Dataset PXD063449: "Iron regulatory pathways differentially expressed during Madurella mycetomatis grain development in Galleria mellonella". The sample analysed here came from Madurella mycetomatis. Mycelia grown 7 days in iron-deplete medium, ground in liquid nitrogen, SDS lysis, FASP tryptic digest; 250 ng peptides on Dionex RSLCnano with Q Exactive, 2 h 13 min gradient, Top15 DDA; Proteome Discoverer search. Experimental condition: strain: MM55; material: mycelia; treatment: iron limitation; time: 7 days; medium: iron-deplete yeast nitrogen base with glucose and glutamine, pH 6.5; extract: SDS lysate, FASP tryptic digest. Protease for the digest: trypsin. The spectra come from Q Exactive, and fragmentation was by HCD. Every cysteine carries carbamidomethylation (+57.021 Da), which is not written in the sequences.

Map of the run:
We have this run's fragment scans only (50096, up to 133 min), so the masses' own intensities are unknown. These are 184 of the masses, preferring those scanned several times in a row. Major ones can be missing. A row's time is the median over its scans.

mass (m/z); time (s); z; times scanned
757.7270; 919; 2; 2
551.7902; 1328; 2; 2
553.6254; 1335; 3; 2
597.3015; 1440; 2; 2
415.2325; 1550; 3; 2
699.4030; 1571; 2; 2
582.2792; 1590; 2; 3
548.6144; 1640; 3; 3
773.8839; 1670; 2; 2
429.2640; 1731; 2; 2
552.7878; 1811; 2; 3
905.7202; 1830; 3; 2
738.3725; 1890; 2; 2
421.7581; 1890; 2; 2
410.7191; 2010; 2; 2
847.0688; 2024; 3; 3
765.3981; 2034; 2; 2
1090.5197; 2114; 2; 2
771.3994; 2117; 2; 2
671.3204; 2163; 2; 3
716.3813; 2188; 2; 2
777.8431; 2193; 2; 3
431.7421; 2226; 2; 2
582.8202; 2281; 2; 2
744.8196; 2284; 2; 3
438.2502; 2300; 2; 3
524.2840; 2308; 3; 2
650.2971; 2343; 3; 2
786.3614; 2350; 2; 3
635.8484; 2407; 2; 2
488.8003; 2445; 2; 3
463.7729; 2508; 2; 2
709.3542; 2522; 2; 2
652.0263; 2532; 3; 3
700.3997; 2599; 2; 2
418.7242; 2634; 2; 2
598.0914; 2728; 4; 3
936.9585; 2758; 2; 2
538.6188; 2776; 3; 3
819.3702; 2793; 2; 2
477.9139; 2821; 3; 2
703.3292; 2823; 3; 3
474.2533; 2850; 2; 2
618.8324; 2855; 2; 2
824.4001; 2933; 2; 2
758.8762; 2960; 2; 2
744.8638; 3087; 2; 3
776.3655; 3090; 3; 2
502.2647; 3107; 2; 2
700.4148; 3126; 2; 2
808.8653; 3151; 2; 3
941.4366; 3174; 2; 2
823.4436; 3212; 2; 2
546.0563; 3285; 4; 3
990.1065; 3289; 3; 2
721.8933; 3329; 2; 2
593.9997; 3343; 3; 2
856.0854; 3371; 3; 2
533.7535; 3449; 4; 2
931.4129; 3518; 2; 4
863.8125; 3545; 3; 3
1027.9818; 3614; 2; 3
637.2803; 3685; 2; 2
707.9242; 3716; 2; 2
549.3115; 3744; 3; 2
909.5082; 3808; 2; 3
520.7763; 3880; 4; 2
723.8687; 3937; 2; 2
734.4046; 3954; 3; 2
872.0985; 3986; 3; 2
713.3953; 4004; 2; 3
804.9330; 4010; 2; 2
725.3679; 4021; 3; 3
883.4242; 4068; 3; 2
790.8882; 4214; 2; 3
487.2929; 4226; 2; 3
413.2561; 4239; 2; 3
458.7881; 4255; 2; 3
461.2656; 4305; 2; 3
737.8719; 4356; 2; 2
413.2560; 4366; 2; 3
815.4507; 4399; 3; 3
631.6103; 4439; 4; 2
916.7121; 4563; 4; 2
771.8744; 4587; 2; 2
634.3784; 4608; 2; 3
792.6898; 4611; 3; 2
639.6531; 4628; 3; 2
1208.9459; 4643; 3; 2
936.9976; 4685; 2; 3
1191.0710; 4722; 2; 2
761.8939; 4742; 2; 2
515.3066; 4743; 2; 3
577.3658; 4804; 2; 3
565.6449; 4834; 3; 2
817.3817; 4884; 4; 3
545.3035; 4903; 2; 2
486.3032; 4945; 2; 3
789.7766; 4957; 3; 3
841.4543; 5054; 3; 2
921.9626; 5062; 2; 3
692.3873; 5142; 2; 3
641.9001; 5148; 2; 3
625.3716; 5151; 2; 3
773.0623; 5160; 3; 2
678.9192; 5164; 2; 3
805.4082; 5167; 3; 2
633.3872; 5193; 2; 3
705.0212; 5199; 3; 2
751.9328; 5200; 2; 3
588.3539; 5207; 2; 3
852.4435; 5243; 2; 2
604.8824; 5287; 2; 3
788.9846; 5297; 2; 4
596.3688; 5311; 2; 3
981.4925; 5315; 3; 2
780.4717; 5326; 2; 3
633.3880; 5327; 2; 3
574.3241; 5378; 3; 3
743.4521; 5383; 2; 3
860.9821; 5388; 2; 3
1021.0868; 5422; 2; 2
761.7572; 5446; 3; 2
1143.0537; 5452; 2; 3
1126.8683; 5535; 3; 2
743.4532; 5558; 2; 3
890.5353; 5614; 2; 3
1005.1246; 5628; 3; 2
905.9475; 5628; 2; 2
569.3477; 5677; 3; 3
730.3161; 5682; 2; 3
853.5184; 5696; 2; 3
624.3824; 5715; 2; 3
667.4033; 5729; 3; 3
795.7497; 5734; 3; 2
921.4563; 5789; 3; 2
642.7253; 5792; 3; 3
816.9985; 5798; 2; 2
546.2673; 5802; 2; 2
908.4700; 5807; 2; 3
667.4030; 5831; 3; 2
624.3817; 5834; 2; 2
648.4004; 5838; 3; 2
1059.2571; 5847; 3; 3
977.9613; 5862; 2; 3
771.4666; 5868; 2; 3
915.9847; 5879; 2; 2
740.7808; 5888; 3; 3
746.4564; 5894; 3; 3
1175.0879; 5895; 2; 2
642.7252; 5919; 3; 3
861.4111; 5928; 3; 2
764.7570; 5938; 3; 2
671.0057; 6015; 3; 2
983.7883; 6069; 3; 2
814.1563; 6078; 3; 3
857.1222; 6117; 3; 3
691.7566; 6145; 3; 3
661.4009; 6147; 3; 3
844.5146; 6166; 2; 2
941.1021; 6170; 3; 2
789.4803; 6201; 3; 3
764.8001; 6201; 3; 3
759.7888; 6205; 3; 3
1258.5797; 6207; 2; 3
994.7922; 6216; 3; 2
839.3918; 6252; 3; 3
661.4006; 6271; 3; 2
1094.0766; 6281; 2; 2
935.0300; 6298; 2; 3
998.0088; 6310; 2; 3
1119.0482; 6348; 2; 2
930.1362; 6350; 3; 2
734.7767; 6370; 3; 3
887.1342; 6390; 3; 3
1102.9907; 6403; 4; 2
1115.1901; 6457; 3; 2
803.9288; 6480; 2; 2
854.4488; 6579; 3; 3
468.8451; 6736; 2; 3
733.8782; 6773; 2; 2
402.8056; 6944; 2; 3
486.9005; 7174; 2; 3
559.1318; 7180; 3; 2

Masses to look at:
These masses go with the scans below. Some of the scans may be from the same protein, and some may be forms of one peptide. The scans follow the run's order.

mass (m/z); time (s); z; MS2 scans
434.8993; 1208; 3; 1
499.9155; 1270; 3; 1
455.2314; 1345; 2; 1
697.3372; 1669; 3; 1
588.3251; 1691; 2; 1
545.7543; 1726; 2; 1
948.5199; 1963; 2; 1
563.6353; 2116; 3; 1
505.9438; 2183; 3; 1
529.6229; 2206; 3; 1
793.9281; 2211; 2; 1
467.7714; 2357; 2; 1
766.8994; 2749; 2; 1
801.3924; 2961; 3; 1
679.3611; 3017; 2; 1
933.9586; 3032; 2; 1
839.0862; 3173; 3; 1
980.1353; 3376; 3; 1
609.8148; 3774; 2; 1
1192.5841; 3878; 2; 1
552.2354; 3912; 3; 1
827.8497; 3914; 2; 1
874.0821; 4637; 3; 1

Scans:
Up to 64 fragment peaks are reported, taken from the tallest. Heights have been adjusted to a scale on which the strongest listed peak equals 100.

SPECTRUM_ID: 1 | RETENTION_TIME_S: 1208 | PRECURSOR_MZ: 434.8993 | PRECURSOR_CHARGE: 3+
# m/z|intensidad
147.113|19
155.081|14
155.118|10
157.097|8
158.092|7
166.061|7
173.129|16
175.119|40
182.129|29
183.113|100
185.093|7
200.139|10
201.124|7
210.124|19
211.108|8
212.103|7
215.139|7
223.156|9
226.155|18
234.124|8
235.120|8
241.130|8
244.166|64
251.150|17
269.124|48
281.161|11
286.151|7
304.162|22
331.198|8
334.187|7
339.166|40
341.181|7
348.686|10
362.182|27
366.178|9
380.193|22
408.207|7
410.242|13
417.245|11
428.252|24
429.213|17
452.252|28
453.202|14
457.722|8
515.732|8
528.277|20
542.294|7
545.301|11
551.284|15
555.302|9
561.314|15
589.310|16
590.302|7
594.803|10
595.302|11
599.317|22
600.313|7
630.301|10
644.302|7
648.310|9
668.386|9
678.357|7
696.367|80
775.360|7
Likeliest peptide: QVELHPGNPSPK (prob. 99%)
Annotated peaks: 147.113: y1+; 244.166: y2+; 331.198: y3+; 428.252: y4+; 542.294: y5+; 599.317: y6+; 696.367: y7+; 348.686: y7++; 304.162: b5++; 226.155: y2-H2O+; 157.097: y3-H2O++; 410.242: y4-H2O+; 678.357: y7-H2O+; 408.207: y8-H2O++; 210.124: b2-H2O+; 211.108: b2-NH3+; 339.166: b3-H2O+; 452.252: b4-H2O+; 589.310: b5-H2O+; 429.213: b8-H2O++; 200.139: a2+; 155.081: int(PG); 185.093: int(PS); 212.103: int(NP); 223.156: int(LH-CO); 235.120: int(HP); 251.150: int(LH); 269.124: int(PGN); 362.182: int(ELH-H2O); 366.178: int(PGNP); 380.193: int(ELH)

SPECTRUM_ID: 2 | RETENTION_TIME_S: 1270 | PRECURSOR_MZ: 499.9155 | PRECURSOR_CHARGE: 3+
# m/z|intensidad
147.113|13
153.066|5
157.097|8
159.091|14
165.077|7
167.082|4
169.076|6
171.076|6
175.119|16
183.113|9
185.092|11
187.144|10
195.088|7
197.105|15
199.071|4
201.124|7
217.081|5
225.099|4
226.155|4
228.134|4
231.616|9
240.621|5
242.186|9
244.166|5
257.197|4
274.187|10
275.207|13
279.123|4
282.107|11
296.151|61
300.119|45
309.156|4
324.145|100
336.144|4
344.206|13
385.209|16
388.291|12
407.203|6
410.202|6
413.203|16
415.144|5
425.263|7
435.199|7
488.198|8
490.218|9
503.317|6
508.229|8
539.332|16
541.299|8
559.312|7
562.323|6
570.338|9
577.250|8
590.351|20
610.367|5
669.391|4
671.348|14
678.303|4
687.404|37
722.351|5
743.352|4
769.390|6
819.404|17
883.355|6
Likeliest peptide: HWPSSTDPSDLKK (prob. 99%)
Annotated peaks: 147.113: y1+; 275.207: y2+; 388.291: y3+; 503.317: y4+; 590.351: y5+; 687.404: y6+; 344.206: y6++; 324.145: b2+; 508.229: b4+; 257.197: y2-H2O+; 669.391: y6-H2O+; 490.218: b4-H2O+; 577.250: b5-H2O+; 678.303: b6-H2O+; 296.151: a2+; 157.097: int(PS-CO); 167.082: int(PS-H2O); 185.092: int(PS); 199.071: int(TD-H2O); 217.081: int(TD); 242.186: int(LK); 282.107: int(DPS-H2O); 300.119: int(DPS); 413.203: int(PSDL); 415.144: int(DPSD); 488.198: int(PSSTD); 541.299: int(PSDLK); 159.091: imm(W)

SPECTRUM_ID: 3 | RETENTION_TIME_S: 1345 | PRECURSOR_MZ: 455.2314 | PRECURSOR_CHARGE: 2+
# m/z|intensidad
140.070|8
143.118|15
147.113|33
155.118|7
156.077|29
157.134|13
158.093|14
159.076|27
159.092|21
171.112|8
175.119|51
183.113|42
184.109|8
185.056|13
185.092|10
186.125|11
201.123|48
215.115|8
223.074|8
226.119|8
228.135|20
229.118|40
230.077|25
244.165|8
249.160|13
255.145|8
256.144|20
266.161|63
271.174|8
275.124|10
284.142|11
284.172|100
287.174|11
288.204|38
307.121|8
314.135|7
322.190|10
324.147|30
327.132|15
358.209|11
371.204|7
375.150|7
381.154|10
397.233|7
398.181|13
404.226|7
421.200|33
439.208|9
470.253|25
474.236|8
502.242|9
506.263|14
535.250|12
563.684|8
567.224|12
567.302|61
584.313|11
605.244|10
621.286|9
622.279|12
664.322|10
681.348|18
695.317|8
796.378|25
Likeliest peptide: LDNPWHK (prob. 99%)
Annotated peaks: 147.113: y1+; 284.172: y2+; 470.253: y3+; 567.302: y4+; 681.348: y5+; 796.378: y6+; 229.118: b2+; 266.161: y2-H2O+; 664.322: y5-NH3+; 201.123: a2+; 327.132: int(DNP); 398.181: int(NPW); 421.200: int(PWH); 159.092: imm(W)

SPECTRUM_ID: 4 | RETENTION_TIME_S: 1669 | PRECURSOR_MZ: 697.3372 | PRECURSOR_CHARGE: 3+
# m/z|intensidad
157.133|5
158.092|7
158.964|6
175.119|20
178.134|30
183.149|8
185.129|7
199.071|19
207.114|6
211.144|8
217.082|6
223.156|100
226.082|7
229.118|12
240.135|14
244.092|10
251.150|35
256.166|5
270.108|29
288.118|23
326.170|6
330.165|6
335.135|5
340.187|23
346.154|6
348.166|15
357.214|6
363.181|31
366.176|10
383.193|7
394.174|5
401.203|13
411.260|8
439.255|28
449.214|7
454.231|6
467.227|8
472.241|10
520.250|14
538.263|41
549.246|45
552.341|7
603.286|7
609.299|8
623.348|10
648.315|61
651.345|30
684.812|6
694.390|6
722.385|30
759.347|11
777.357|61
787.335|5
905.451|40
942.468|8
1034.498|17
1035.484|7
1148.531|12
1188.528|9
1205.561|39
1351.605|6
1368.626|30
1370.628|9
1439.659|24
Likeliest peptide: HIDTALAYGNEKEVGEGMR (prob. 99%)
Annotated peaks: 175.119: y1+; 363.181: y3+; 549.246: y5+; 648.315: y6+; 777.357: y7+; 905.451: y8+; 1034.498: y9+; 1148.531: y10+; 1205.561: y11+; 603.286: y11++; 1368.626: y12+; 684.812: y12++; 1439.659: y13+; 251.150: b2+; 366.176: b3+; 467.227: b4+; 538.263: b5+; 651.345: b6+; 722.385: b7+; 942.468: b9+; 158.092: y1-NH3+; 346.154: y3-NH3+; 759.347: y7-H2O+; 1188.528: y11-NH3+; 1351.605: y12-NH3+; 348.166: b3-H2O+; 449.214: b4-H2O+; 520.250: b5-H2O+; 223.156: a2+; 623.348: a6+; 694.390: a7+; 157.133: int(AL-CO); 185.129: int(AL); 199.071: int(DT-H2O); 217.082: int(DT); 226.082: int(NE-H2O); 229.118: int(ID); 244.092: int(NE); 256.166: int(ALA); 270.108: int(DTA-H2O); 288.118: int(DTA); 330.165: int(IDT); 335.135: int(YGN); 357.214: int(KEV); 401.203: int(IDTA)

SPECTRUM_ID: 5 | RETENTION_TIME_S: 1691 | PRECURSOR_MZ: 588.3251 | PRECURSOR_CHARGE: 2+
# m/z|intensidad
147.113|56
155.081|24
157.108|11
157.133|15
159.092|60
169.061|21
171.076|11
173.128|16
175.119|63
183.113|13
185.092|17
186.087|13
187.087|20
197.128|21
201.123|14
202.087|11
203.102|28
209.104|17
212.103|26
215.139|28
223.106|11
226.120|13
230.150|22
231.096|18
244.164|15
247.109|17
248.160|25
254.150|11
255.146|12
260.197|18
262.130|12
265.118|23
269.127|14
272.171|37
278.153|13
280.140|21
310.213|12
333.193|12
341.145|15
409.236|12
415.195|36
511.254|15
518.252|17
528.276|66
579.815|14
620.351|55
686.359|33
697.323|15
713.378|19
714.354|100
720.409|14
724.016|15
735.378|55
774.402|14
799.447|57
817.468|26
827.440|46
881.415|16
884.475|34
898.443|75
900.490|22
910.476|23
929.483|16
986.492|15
Likeliest peptide: REEIWLTTK (prob. 99%)
Annotated peaks: 147.113: y1+; 248.160: y2+; 415.195: b3+; 528.276: b4+; 714.354: b5+; 827.440: b6+; 230.150: y2-H2O+; 269.127: b2-NH3+; 511.254: b4-NH3+; 697.323: b5-NH3+; 910.476: b7-H2O+; 686.359: a5+; 799.447: a6+; 579.815: prec-NH3++; 159.092: imm(W)

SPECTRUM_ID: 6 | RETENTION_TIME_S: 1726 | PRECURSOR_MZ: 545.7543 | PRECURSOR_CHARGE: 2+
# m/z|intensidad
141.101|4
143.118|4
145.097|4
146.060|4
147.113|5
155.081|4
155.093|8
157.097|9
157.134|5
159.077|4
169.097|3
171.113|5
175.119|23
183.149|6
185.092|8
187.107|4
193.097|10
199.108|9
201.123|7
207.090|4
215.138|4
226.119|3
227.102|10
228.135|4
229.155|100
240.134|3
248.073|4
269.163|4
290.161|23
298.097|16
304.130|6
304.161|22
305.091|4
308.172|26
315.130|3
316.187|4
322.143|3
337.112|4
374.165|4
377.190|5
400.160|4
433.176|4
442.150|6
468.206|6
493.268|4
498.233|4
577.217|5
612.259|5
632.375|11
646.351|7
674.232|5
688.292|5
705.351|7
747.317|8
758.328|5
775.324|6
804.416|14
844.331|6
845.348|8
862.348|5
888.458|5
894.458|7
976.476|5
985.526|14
Likeliest peptide: GIHCSGYSPL (prob. 99%)
Annotated peaks: 229.155: y2+; 316.187: y3+; 171.113: b2+; 308.172: b3+; 468.206: b4+; 612.259: b6+; 775.324: b7+; 862.348: b8+; 290.161: b3-H2O+; 844.331: b8-H2O+; 143.118: a2+; 305.091: int(CSG); 442.150: int(HCSG)

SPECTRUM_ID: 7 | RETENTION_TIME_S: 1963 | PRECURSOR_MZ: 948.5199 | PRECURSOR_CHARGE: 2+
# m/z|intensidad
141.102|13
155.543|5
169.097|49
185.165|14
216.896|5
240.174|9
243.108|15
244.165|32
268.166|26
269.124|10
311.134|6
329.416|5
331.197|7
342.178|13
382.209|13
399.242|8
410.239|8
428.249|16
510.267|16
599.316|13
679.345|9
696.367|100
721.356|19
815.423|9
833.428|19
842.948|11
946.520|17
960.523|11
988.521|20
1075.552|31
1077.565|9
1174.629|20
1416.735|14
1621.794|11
Relative to scan 1, the neutral mass is about 593.35 Da heavier. Recurring here: scan 1's y2+, y3+, y4+, y6+ and y7+.
Likeliest peptide: IVPAVNQVELHPGNPSPK (prob. 99%)
Annotated peaks: 244.165: y2+; 331.197: y3+; 428.249: y4+; 599.316: y6+; 696.367: y7+; 833.428: y8+; 946.520: y9+; 1075.552: y10+; 1174.629: y11+; 1416.735: y13+; 410.239: y4-H2O+; 679.345: y7-NH3+; 815.423: y8-H2O+; 185.165: a2+; 141.102: int(PA-CO); 169.097: int(PA); 243.108: int(NQ); 268.166: int(VPA); 269.124: int(PGN); 342.178: int(VNQ); 382.209: int(PAVN); 510.267: int(PAVNQ)

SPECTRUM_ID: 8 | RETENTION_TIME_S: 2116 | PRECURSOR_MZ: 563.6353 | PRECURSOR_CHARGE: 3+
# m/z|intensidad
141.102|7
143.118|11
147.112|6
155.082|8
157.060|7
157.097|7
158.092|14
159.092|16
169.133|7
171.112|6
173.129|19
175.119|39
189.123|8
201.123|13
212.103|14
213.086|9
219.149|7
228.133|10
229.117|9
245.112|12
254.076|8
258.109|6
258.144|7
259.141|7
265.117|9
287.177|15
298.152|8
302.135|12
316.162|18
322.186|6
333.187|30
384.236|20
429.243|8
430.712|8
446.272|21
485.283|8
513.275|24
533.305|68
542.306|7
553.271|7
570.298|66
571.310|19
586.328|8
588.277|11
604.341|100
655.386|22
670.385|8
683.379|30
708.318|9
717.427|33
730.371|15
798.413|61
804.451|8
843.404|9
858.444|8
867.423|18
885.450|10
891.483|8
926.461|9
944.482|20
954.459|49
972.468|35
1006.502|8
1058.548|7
Likeliest peptide: RVQEGIDSSLASLGTR (prob. 99%)
Annotated peaks: 175.119: y1+; 333.187: y3+; 446.272: y4+; 533.305: y5+; 604.341: y6+; 717.427: y7+; 804.451: y8+; 891.483: y9+; 1006.502: y10+; 384.236: b3+; 513.275: b4+; 570.298: b5+; 683.379: b6+; 798.413: b7+; 885.450: b8+; 972.468: b9+; 158.092: y1-NH3+; 259.141: y2-NH3+; 316.162: y3-NH3+; 429.243: y4-NH3+; 586.328: y6-H2O+; 553.271: b5-NH3+; 867.423: b8-H2O+; 954.459: b9-H2O+; 485.283: a4+; 542.306: a5+; 655.386: a6+; 944.482: a9+; 143.118: int(GI-CO); 171.112: int(GI); 173.129: int(SL-CO); 201.123: int(SL); 228.133: int(VQ); 229.117: int(ID); 258.109: int(QE); 258.144: int(SLG)

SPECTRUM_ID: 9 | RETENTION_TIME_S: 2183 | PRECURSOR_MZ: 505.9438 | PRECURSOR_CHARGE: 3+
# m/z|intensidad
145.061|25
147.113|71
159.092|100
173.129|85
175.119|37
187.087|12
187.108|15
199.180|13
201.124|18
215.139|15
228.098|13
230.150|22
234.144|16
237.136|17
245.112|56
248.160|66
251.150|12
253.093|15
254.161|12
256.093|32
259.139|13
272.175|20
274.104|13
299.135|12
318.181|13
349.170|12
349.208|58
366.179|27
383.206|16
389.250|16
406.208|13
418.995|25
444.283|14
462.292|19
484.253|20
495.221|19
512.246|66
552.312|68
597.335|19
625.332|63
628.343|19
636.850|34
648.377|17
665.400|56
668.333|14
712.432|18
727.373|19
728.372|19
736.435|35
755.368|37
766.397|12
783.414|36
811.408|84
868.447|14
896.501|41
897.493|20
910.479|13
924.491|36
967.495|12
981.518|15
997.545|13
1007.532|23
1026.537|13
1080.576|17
Against scan 5, this peptide measures about 340.17 Da heavier. The peaks in common include scan 5's y1+ and y2+. Shifted by that mass: scan 5's b3+ to 755.368 (b7+ here), b4+ to 868.447 (b8+ here).
Likeliest peptide: SGVPREEIWLTTK (prob. 99%)
Annotated peaks: 147.113: y1+; 248.160: y2+; 349.208: y3+; 462.292: y4+; 648.377: y5+; 636.850: y10++; 145.061: b2+; 755.368: b7+; 868.447: b8+; 230.150: y2-H2O+; 444.283: y4-H2O+; 628.343: y10-NH3++; 727.373: a7+; 383.206: int(PRE); 512.246: int(PREE); 625.332: int(PREEI); 811.408: int(PREEIW); 159.092: imm(W)

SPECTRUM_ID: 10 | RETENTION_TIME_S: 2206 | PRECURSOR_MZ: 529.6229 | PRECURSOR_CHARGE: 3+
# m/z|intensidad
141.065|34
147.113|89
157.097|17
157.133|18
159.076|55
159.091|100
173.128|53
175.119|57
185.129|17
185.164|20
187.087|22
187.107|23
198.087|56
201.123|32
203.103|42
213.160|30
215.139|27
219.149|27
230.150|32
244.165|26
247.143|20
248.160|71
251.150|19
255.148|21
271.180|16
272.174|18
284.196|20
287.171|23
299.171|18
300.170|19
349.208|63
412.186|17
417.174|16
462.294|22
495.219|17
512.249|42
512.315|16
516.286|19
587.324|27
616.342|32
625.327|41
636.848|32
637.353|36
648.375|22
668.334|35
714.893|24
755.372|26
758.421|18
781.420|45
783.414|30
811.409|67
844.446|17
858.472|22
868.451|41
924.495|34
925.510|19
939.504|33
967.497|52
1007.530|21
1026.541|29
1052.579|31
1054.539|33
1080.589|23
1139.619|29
Against scan 9, this peptide measures about 71.04 Da heavier. Shared peaks include that scan's y1+, y2+, y3+, y4+, y5+ and y10++. Shifted by that mass: scan 9's b8+ to 939.504 (b9+ here).
Likeliest peptide: ASGVPREEIWLTTK (prob. 99%)
Annotated peaks: 147.113: y1+; 248.160: y2+; 349.208: y3+; 462.294: y4+; 648.375: y5+; 636.848: y10++; 714.893: y12++; 758.421: y13++; 159.076: b2+; 939.504: b9+; 230.150: y2-H2O+; 141.065: b2-H2O+; 198.087: b3-H2O+; 512.249: int(PREE); 625.327: int(PREEI); 811.409: int(PREEIW); 159.091: imm(W); 637.353: y10++ M+1

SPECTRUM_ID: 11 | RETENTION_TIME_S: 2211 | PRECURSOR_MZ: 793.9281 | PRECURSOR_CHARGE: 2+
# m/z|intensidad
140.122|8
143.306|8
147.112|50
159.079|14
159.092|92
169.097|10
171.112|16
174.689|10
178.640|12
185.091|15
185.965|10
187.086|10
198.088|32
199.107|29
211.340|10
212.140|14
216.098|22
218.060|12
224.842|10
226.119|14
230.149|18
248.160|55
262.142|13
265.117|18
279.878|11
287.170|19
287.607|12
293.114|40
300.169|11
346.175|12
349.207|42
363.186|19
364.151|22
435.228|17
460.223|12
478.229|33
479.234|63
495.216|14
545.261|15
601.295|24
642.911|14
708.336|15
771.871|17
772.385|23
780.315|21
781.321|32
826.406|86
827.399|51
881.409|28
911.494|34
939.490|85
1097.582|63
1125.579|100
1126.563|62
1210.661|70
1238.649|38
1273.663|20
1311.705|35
Same neutral mass as scan 10, at another charge and at about the same time. Shared peaks include that scan's b2+, b9+, y1+, y2+ and y3+.
Likeliest peptide: ASGVPREEIWLTTK (prob. 99%)
Annotated peaks: 147.112: y1+; 248.160: y2+; 349.207: y3+; 159.079: b2+; 216.098: b3+; 826.406: b8+; 939.490: b9+; 1125.579: b10+; 1238.649: b11+; 230.149: y2-H2O+; 198.088: b3-H2O+; 911.494: a9+; 1210.661: a11+; 159.092: imm(W)

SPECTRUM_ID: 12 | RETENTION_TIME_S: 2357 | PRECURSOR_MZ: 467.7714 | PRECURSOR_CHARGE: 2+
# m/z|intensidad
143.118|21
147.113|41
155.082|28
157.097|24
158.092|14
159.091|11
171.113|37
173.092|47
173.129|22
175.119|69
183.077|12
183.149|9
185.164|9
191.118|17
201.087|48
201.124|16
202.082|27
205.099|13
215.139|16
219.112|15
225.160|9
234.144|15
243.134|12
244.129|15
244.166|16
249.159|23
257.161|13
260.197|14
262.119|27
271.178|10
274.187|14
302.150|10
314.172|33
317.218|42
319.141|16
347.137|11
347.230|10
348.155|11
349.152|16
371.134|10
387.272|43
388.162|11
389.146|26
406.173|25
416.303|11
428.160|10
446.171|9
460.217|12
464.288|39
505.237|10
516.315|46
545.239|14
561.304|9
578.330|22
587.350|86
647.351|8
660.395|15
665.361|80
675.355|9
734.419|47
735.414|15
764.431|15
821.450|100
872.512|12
Likeliest peptide: IGVSNFGIK (prob. 99%)
Annotated peaks: 147.113: y1+; 260.197: y2+; 317.218: y3+; 464.288: y4+; 578.330: y5+; 665.361: y6+; 764.431: y7+; 821.450: y8+; 171.113: b2+; 561.304: y5-NH3+; 647.351: y6-H2O+; 143.118: a2+; 244.129: int(GVS); 319.141: int(NFG); 349.152: int(SNF); 406.173: int(SNFG)

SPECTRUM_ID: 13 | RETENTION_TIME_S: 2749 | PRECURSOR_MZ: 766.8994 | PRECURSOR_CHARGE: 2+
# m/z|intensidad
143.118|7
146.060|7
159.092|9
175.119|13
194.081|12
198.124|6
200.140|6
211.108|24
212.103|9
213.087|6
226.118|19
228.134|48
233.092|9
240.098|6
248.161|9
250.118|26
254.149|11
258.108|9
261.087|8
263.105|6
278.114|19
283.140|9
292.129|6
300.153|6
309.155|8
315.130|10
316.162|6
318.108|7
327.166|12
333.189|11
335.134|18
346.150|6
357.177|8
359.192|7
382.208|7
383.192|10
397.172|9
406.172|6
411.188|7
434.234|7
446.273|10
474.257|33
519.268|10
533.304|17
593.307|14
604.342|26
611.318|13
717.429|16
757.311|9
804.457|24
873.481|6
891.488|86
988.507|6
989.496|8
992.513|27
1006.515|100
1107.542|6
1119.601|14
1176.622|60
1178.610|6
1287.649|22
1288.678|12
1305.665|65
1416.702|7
Compared with scan 8, the neutral mass is about 156.10 Da lighter. The peaks in common include that scan's y3+, y4+, y5+, y6+, y7+, y8+, y9+ and y10+. Moved by the same mass: that scan's b3+ to 228.134 (b2+ here), b4+ to 357.177 (b3+ here).
Likeliest peptide: VQEGIDSSLASLGTR (prob. 99%)
Annotated peaks: 175.119: y1+; 333.189: y3+; 446.273: y4+; 533.304: y5+; 604.342: y6+; 717.429: y7+; 804.457: y8+; 891.488: y9+; 1006.515: y10+; 1119.601: y11+; 1176.622: y12+; 1305.665: y13+; 228.134: b2+; 357.177: b3+; 316.162: y3-NH3+; 873.481: y9-H2O+; 988.507: y10-H2O+; 989.496: y10-NH3+; 1287.649: y13-H2O+; 1416.702: y14-NH3+; 211.108: b2-NH3+; 397.172: b4-NH3+; 200.140: a2+; 240.098: int(QE-H2O); 258.108: int(QE); 300.153: int(EGI); 315.130: int(QEG); 359.192: int(SSLA)

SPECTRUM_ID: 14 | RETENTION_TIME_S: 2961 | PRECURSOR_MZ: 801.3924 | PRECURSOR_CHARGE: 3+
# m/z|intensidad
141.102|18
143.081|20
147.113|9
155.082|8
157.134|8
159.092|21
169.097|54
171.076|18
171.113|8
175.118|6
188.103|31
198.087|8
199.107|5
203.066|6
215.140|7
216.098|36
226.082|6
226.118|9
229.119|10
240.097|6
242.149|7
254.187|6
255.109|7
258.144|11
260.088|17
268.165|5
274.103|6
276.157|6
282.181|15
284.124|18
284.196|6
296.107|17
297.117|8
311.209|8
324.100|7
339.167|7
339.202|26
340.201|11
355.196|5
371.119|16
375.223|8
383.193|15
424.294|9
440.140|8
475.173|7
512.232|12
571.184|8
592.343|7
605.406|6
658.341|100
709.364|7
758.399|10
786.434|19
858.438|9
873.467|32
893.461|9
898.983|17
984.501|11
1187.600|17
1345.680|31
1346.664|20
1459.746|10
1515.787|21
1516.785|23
Likeliest peptide: NTGDSMPAIGLGTWQSKPGEVEK (prob. 99%)
Annotated peaks: 147.113: y1+; 276.157: y2+; 375.223: y3+; 658.341: y6+; 786.434: y7+; 873.467: y8+; 1187.600: y10+; 1345.680: y12+; 1515.787: y14+; 758.399: y14++; 898.983: y17++; 216.098: b2+; 475.173: b5+; 258.144: y2-H2O+; 984.501: y9-NH3+; 198.087: b2-H2O+; 255.109: b3-H2O+; 371.119: b4-NH3+; 188.103: a2+; 141.102: int(PA-CO); 155.082: int(PG); 169.097: int(PA); 171.113: int(IG); 203.066: int(DS); 229.119: int(EV); 242.149: int(AIG); 260.088: int(GDS); 274.103: int(TGD); 282.181: int(PAI); 284.124: int(PGE); 284.196: int(IGL); 339.202: int(PAIG); 383.193: int(PGEV); 512.232: int(PGEVE); 159.092: imm(W); 1516.785: y14+ M+1

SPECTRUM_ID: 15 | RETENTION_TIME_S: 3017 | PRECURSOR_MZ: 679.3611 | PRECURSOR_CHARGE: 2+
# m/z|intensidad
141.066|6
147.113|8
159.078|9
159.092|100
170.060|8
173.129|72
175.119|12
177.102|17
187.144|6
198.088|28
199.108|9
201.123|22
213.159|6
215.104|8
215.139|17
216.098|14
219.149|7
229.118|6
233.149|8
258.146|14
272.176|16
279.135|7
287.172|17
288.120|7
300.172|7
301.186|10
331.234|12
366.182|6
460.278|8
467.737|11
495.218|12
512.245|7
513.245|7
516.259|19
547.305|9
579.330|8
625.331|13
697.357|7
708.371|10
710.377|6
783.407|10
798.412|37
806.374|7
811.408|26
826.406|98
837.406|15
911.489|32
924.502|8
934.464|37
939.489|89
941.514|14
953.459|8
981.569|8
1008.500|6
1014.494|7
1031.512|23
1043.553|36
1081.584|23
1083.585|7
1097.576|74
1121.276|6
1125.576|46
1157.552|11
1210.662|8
Against scan 11, this peptide measures about 229.13 Da lighter. The peaks in common include scan 11's b2+, b3+, b8+, b9+ and b10+.
Likeliest peptide: ASGVPREEIWLT (prob. 99%)
Annotated peaks: 233.149: y2+; 1043.553: y8+; 159.078: b2+; 216.098: b3+; 697.357: b7+; 826.406: b8+; 939.489: b9+; 1125.576: b10+; 215.139: y2-H2O+; 141.066: b2-H2O+; 198.088: b3-H2O+; 798.412: a8+; 1097.576: a10+; 512.245: int(PREE); 625.331: int(PREEI); 811.408: int(PREEIW); 159.092: imm(W)

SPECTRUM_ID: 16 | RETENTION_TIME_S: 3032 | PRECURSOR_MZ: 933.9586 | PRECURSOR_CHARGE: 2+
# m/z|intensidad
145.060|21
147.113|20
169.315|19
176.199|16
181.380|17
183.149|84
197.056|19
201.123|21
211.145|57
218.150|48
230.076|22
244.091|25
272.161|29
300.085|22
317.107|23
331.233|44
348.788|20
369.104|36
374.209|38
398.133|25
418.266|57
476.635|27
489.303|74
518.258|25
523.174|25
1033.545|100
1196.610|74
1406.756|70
Likeliest peptide: GSNDSPLYSNETIASIAK (prob. 99%)
Annotated peaks: 147.113: y1+; 218.150: y2+; 331.233: y3+; 418.266: y4+; 489.303: y5+; 1033.545: y10+; 1196.610: y11+; 1406.756: y13+; 145.060: b2+; 201.123: y2-NH3+; 183.149: int(PL-CO); 211.145: int(PL); 230.076: int(ND); 244.091: int(NE); 272.161: int(IAS); 317.107: int(SND); 374.209: int(PLY)

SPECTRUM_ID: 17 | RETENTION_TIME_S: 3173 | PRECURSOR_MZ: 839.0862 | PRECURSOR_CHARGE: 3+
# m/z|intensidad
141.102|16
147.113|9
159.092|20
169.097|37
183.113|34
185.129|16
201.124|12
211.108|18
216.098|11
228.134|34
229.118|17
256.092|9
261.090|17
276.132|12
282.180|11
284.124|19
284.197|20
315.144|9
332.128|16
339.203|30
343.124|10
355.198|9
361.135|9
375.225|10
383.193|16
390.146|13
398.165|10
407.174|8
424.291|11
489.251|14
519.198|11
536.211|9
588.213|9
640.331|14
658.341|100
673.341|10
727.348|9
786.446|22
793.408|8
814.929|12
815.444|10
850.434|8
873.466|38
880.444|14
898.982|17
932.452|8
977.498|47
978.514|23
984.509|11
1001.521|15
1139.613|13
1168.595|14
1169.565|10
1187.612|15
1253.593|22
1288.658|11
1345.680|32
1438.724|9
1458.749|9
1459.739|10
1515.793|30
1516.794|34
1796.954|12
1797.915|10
Compared with scan 14, this peptide measures about 113.08 Da heavier. Recurring here: that scan's y3+, y6+, y7+, y8+, y10+, y12+, y14+ and y17++. Moved by the same mass, divided by the ion's charge: that scan's y14++ to 814.929 (y15++ here).
Likeliest peptide: LNTGDSMPAIGLGTWQSKPGEVEK (prob. 99%)
Annotated peaks: 147.113: y1+; 375.225: y3+; 658.341: y6+; 786.446: y7+; 873.466: y8+; 1001.521: y9+; 1187.612: y10+; 1288.658: y11+; 1345.680: y12+; 673.341: y12++; 1458.749: y13+; 1515.793: y14+; 814.929: y15++; 1796.954: y17+; 898.982: y17++; 228.134: b2+; 640.331: y6-H2O+; 984.509: y9-NH3+; 211.108: b2-NH3+; 282.180: int(PAI); 284.124: int(PGE); 284.197: int(IGL); 339.203: int(PAIG); 361.135: int(TGDS); 383.193: int(PGEV); 159.092: imm(W); 1516.794: y14+ M+1

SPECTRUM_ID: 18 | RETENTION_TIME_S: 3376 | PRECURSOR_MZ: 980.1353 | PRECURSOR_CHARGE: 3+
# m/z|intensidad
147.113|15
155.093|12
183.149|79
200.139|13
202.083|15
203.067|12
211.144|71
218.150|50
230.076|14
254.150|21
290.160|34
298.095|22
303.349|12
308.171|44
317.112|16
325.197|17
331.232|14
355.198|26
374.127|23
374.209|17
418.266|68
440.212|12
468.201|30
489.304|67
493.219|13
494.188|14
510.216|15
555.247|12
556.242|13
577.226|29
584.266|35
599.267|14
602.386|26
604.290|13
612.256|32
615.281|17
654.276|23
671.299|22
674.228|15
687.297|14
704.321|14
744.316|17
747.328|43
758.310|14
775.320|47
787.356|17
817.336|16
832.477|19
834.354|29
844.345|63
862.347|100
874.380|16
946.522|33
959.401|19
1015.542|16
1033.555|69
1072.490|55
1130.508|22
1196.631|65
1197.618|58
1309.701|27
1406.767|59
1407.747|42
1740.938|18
Against scan 16, this peptide measures about 1071.48 Da heavier. Shared peaks include that scan's y1+, y2+, y3+, y4+, y5+ and y10+.
Likeliest peptide: GIHCSGYSPLGSNDSPLYSNETIASIAK (prob. 99%)
Annotated peaks: 147.113: y1+; 218.150: y2+; 331.232: y3+; 418.266: y4+; 489.304: y5+; 602.386: y6+; 832.477: y8+; 946.522: y9+; 1033.555: y10+; 1309.701: y12+; 308.171: b3+; 468.201: b4+; 612.256: b6+; 775.320: b7+; 862.347: b8+; 959.401: b9+; 1072.490: b10+; 200.139: y2-H2O+; 1015.542: y10-H2O+; 290.160: b3-H2O+; 844.345: b8-H2O+; 758.310: b15-NH3++; 747.328: a7+; 834.354: a8+; 183.149: int(PL-CO); 202.083: int(SN); 203.067: int(DS); 211.144: int(PL); 230.076: int(ND); 298.095: int(HC); 317.112: int(SND); 355.198: int(SPLG); 374.209: int(PLY); 494.188: int(YSNE); 584.266: int(PLGSND); 704.321: int(PLYSNE)

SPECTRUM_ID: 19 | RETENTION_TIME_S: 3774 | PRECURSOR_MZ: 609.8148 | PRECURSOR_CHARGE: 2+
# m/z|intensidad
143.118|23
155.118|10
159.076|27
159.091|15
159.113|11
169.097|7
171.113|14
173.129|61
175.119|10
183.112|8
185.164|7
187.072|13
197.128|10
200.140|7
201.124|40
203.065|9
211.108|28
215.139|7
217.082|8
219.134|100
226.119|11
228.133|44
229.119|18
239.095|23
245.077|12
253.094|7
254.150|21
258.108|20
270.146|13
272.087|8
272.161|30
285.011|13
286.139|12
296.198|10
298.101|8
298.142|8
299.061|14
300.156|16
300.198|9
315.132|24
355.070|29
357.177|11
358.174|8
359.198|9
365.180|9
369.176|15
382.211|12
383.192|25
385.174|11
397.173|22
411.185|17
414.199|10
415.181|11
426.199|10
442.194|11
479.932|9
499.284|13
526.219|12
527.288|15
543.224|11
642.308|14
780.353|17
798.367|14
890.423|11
Relative to scan 13, the neutral mass is about 314.17 Da lighter. Shared peaks include scan 13's b2+ and b3+. Shifted by that mass: scan 13's y5+ to 219.134 (y2+ here).
Likeliest peptide: VQEGIDSSLASL (prob. 99%)
Annotated peaks: 219.134: y2+; 228.133: b2+; 357.177: b3+; 414.199: b4+; 527.288: b5+; 642.308: b6+; 201.124: y2-H2O+; 272.161: y3-H2O+; 211.108: b2-NH3+; 397.173: b4-NH3+; 798.367: b8-H2O+; 200.140: a2+; 286.139: int(GID); 300.156: int(EGI); 315.132: int(QEG); 415.181: int(EGID)

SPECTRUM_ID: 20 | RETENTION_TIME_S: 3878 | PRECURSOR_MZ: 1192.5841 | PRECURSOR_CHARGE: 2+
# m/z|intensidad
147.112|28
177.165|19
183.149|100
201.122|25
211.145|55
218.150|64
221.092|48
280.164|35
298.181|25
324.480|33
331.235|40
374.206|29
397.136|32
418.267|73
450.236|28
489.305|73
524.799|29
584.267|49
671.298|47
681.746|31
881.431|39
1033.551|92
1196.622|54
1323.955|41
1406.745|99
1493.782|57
Compared with scan 16, the neutral mass is about 517.25 Da heavier. Recurring here: scan 16's y1+, y2+, y3+, y4+, y5+, y10+, y11+ and y13+.
Likeliest peptide: GYSPLGSNDSPLYSNETIASIAK (prob. 90%)
Annotated peaks: 147.112: y1+; 218.150: y2+; 331.235: y3+; 418.267: y4+; 489.305: y5+; 1033.551: y10+; 1196.622: y11+; 1406.745: y13+; 1493.782: y14+; 221.092: b2+; 201.122: y2-NH3+; 183.149: int(PL-CO); 211.145: int(PL); 374.206: int(PLY); 584.267: int(PLGSND)

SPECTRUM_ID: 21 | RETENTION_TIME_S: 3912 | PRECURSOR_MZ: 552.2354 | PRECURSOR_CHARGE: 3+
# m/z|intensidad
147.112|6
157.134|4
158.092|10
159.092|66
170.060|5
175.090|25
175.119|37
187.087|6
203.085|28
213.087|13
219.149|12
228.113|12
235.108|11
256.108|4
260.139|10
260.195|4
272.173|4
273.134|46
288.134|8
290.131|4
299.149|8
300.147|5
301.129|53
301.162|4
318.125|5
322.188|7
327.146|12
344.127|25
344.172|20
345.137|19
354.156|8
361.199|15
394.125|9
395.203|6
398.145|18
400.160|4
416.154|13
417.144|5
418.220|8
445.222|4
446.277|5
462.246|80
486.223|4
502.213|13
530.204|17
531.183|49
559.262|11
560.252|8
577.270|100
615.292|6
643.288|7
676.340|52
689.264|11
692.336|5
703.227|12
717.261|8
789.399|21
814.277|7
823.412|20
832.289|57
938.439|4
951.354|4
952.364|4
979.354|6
Likeliest peptide: HYDDWDFVDTWR (prob. 99%)
Annotated peaks: 175.119: y1+; 361.199: y2+; 462.246: y3+; 577.270: y4+; 676.340: y5+; 823.412: y6+; 938.439: y7+; 301.129: b2+; 416.154: b3+; 531.183: b4+; 717.261: b5+; 832.289: b6+; 979.354: b7+; 158.092: y1-NH3+; 344.172: y2-NH3+; 445.222: y3-NH3+; 559.262: y4-H2O+; 560.252: y4-NH3+; 398.145: b3-H2O+; 814.277: b6-H2O+; 273.134: a2+; 689.264: a5+; 260.139: int(TW-CO); 288.134: int(TW); 394.125: int(YDD); 159.092: imm(W)

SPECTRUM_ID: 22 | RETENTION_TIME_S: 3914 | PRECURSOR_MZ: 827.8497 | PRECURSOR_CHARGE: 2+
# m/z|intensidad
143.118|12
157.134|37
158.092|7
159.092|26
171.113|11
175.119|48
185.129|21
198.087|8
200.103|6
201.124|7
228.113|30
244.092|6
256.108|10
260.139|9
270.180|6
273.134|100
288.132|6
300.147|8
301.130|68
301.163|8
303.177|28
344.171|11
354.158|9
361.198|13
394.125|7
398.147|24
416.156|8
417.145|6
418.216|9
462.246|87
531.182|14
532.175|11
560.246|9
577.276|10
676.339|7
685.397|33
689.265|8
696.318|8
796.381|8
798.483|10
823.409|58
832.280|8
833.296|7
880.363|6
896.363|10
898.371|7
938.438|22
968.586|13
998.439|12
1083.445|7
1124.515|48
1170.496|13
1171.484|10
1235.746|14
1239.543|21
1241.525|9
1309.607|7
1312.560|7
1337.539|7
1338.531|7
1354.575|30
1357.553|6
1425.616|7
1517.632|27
Same neutral mass as scan 21, in a different charge state and at about the same time. Shared peaks include that scan's b4+, y1+, y2+, y3+, y4+, y5+, y6+ and y7+.
Likeliest peptide: HYDDWDFVDTWR (prob. 99%)
Annotated peaks: 175.119: y1+; 361.198: y2+; 462.246: y3+; 577.276: y4+; 676.339: y5+; 823.409: y6+; 938.438: y7+; 1124.515: y8+; 1239.543: y9+; 1354.575: y10+; 1517.632: y11+; 301.130: b2+; 416.156: b3+; 531.182: b4+; 158.092: y1-NH3+; 344.171: y2-NH3+; 560.246: y4-NH3+; 1337.539: y10-NH3+; 398.147: b3-H2O+; 273.134: a2+; 260.139: int(TW-CO); 288.132: int(TW); 394.125: int(YDD); 159.092: imm(W)

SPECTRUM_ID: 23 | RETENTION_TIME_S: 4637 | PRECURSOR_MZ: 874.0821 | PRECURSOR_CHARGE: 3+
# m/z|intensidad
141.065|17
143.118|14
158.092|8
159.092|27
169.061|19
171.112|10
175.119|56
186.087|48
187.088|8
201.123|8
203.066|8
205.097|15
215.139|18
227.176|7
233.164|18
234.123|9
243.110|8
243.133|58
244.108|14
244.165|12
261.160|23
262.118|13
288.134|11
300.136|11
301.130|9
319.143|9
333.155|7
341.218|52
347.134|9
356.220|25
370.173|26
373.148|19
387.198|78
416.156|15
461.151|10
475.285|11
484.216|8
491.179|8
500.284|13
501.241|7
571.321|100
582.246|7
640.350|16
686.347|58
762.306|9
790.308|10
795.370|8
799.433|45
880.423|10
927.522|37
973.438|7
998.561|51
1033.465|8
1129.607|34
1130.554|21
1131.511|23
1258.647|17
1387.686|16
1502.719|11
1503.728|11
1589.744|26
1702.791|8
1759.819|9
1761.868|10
Likeliest peptide: ANFGLDGWGLSDEEMAKIDAIPDR (prob. 99%)
Annotated peaks: 175.119: y1+; 387.198: y3+; 500.284: y4+; 571.321: y5+; 686.347: y6+; 799.433: y7+; 927.522: y8+; 998.561: y9+; 1129.607: y10+; 1258.647: y11+; 1387.686: y12+; 1502.719: y13+; 1589.744: y14+; 795.370: y14++; 880.423: y16++; 186.087: b2+; 333.155: b3+; 370.173: y3-NH3+; 169.061: b2-NH3+; 373.148: b4-NH3+; 158.092: a2+; 143.118: int(GL-CO); 171.112: int(GL); 201.123: int(LS); 203.066: int(SD); 205.097: int(FG); 234.123: int(NF-CO); 244.108: int(GW); 262.118: int(NF); 301.130: int(GWG); 416.156: int(DGWG); 461.151: int(SDEE); 159.092: imm(W); 187.088: b2+ M+1; 1503.728: y13+ M+1
Probably mixed in: LELFLPDDYPMAPPK [z=2] - 243.133: b2+; 244.165: y2+; 341.218: y3+; 356.220: b3+; 640.350: y6+; 1033.465: y9+

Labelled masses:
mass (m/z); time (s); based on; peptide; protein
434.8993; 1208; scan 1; QVELHPGNPSPK; Glycerol 2-dehydrogenase (NADP(+)) (A0A175W6C4)
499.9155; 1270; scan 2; HWPSSTDPSDLKK; Glycerol 2-dehydrogenase (NADP(+)) (A0A175W6C4)
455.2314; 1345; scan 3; LDNPWHK; Glycerol 2-dehydrogenase (NADP(+)) (A0A175W6C4)
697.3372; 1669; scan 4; HIDTALAYGNEKEVGEGMR; Glycerol 2-dehydrogenase (NADP(+)) (A0A175W6C4)
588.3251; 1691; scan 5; REEIWLTTK; Glycerol 2-dehydrogenase (NADP(+)) (A0A175W6C4)
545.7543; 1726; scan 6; GIHCSGYSPL; Glycerol 2-dehydrogenase (NADP(+)) (A0A175W6C4)
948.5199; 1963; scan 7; IVPAVNQVELHPGNPSPK; Glycerol 2-dehydrogenase (NADP(+)) (A0A175W6C4)
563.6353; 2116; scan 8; RVQEGIDSSLASLGTR; Glycerol 2-dehydrogenase (NADP(+)) (A0A175W6C4)
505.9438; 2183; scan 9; SGVPREEIWLTTK; Glycerol 2-dehydrogenase (NADP(+)) (A0A175W6C4)
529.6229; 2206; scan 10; ASGVPREEIWLTTK; Glycerol 2-dehydrogenase (NADP(+)) (A0A175W6C4)
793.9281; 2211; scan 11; ASGVPREEIWLTTK; Glycerol 2-dehydrogenase (NADP(+)) (A0A175W6C4)
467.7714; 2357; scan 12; IGVSNFGIK; Glycerol 2-dehydrogenase (NADP(+)) (A0A175W6C4)
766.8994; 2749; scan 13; VQEGIDSSLASLGTR; Glycerol 2-dehydrogenase (NADP(+)) (A0A175W6C4)
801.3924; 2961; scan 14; NTGDSMPAIGLGTWQSKPGEVEK; Glycerol 2-dehydrogenase (NADP(+)) (A0A175W6C4)
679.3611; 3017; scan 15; ASGVPREEIWLT; Glycerol 2-dehydrogenase (NADP(+)) (A0A175W6C4)
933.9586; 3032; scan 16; GSNDSPLYSNETIASIAK; Glycerol 2-dehydrogenase (NADP(+)) (A0A175W6C4)
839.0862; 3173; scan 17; LNTGDSMPAIGLGTWQSKPGEVEK; Glycerol 2-dehydrogenase (NADP(+)) (A0A175W6C4)
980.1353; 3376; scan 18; GIHCSGYSPLGSNDSPLYSNETIASIAK; Glycerol 2-dehydrogenase (NADP(+)) (A0A175W6C4)
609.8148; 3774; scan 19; VQEGIDSSLASL; Glycerol 2-dehydrogenase (NADP(+)) (A0A175W6C4)
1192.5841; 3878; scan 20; GYSPLGSNDSPLYSNETIASIAK; Glycerol 2-dehydrogenase (NADP(+)) (A0A175W6C4)
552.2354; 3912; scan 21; HYDDWDFVDTWR; Glycerol 2-dehydrogenase (NADP(+)) (A0A175W6C4)
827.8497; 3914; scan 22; HYDDWDFVDTWR; Glycerol 2-dehydrogenase (NADP(+)) (A0A175W6C4)
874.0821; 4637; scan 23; ANFGLDGWGLSDEEMAKIDAIPDR; Glycerol 2-dehydrogenase (NADP(+)) (A0A175W6C4)

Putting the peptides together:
- Scans 1, 2, 3, 4, 5, 6, 7, 8, 9, 10, 11, 12, 13, 14, 15, 16, 17, 18, 19, 20, 21, 22 and 23: 21 peptides of Glycerol 2-dehydrogenase (NADP(+)) (MMYC01_204901, A0A175W6C4). These scans cover residues 13-36, 48-103, 111-135, 149-157, 170-187, 196-223 and 256-279 of its 298 residues.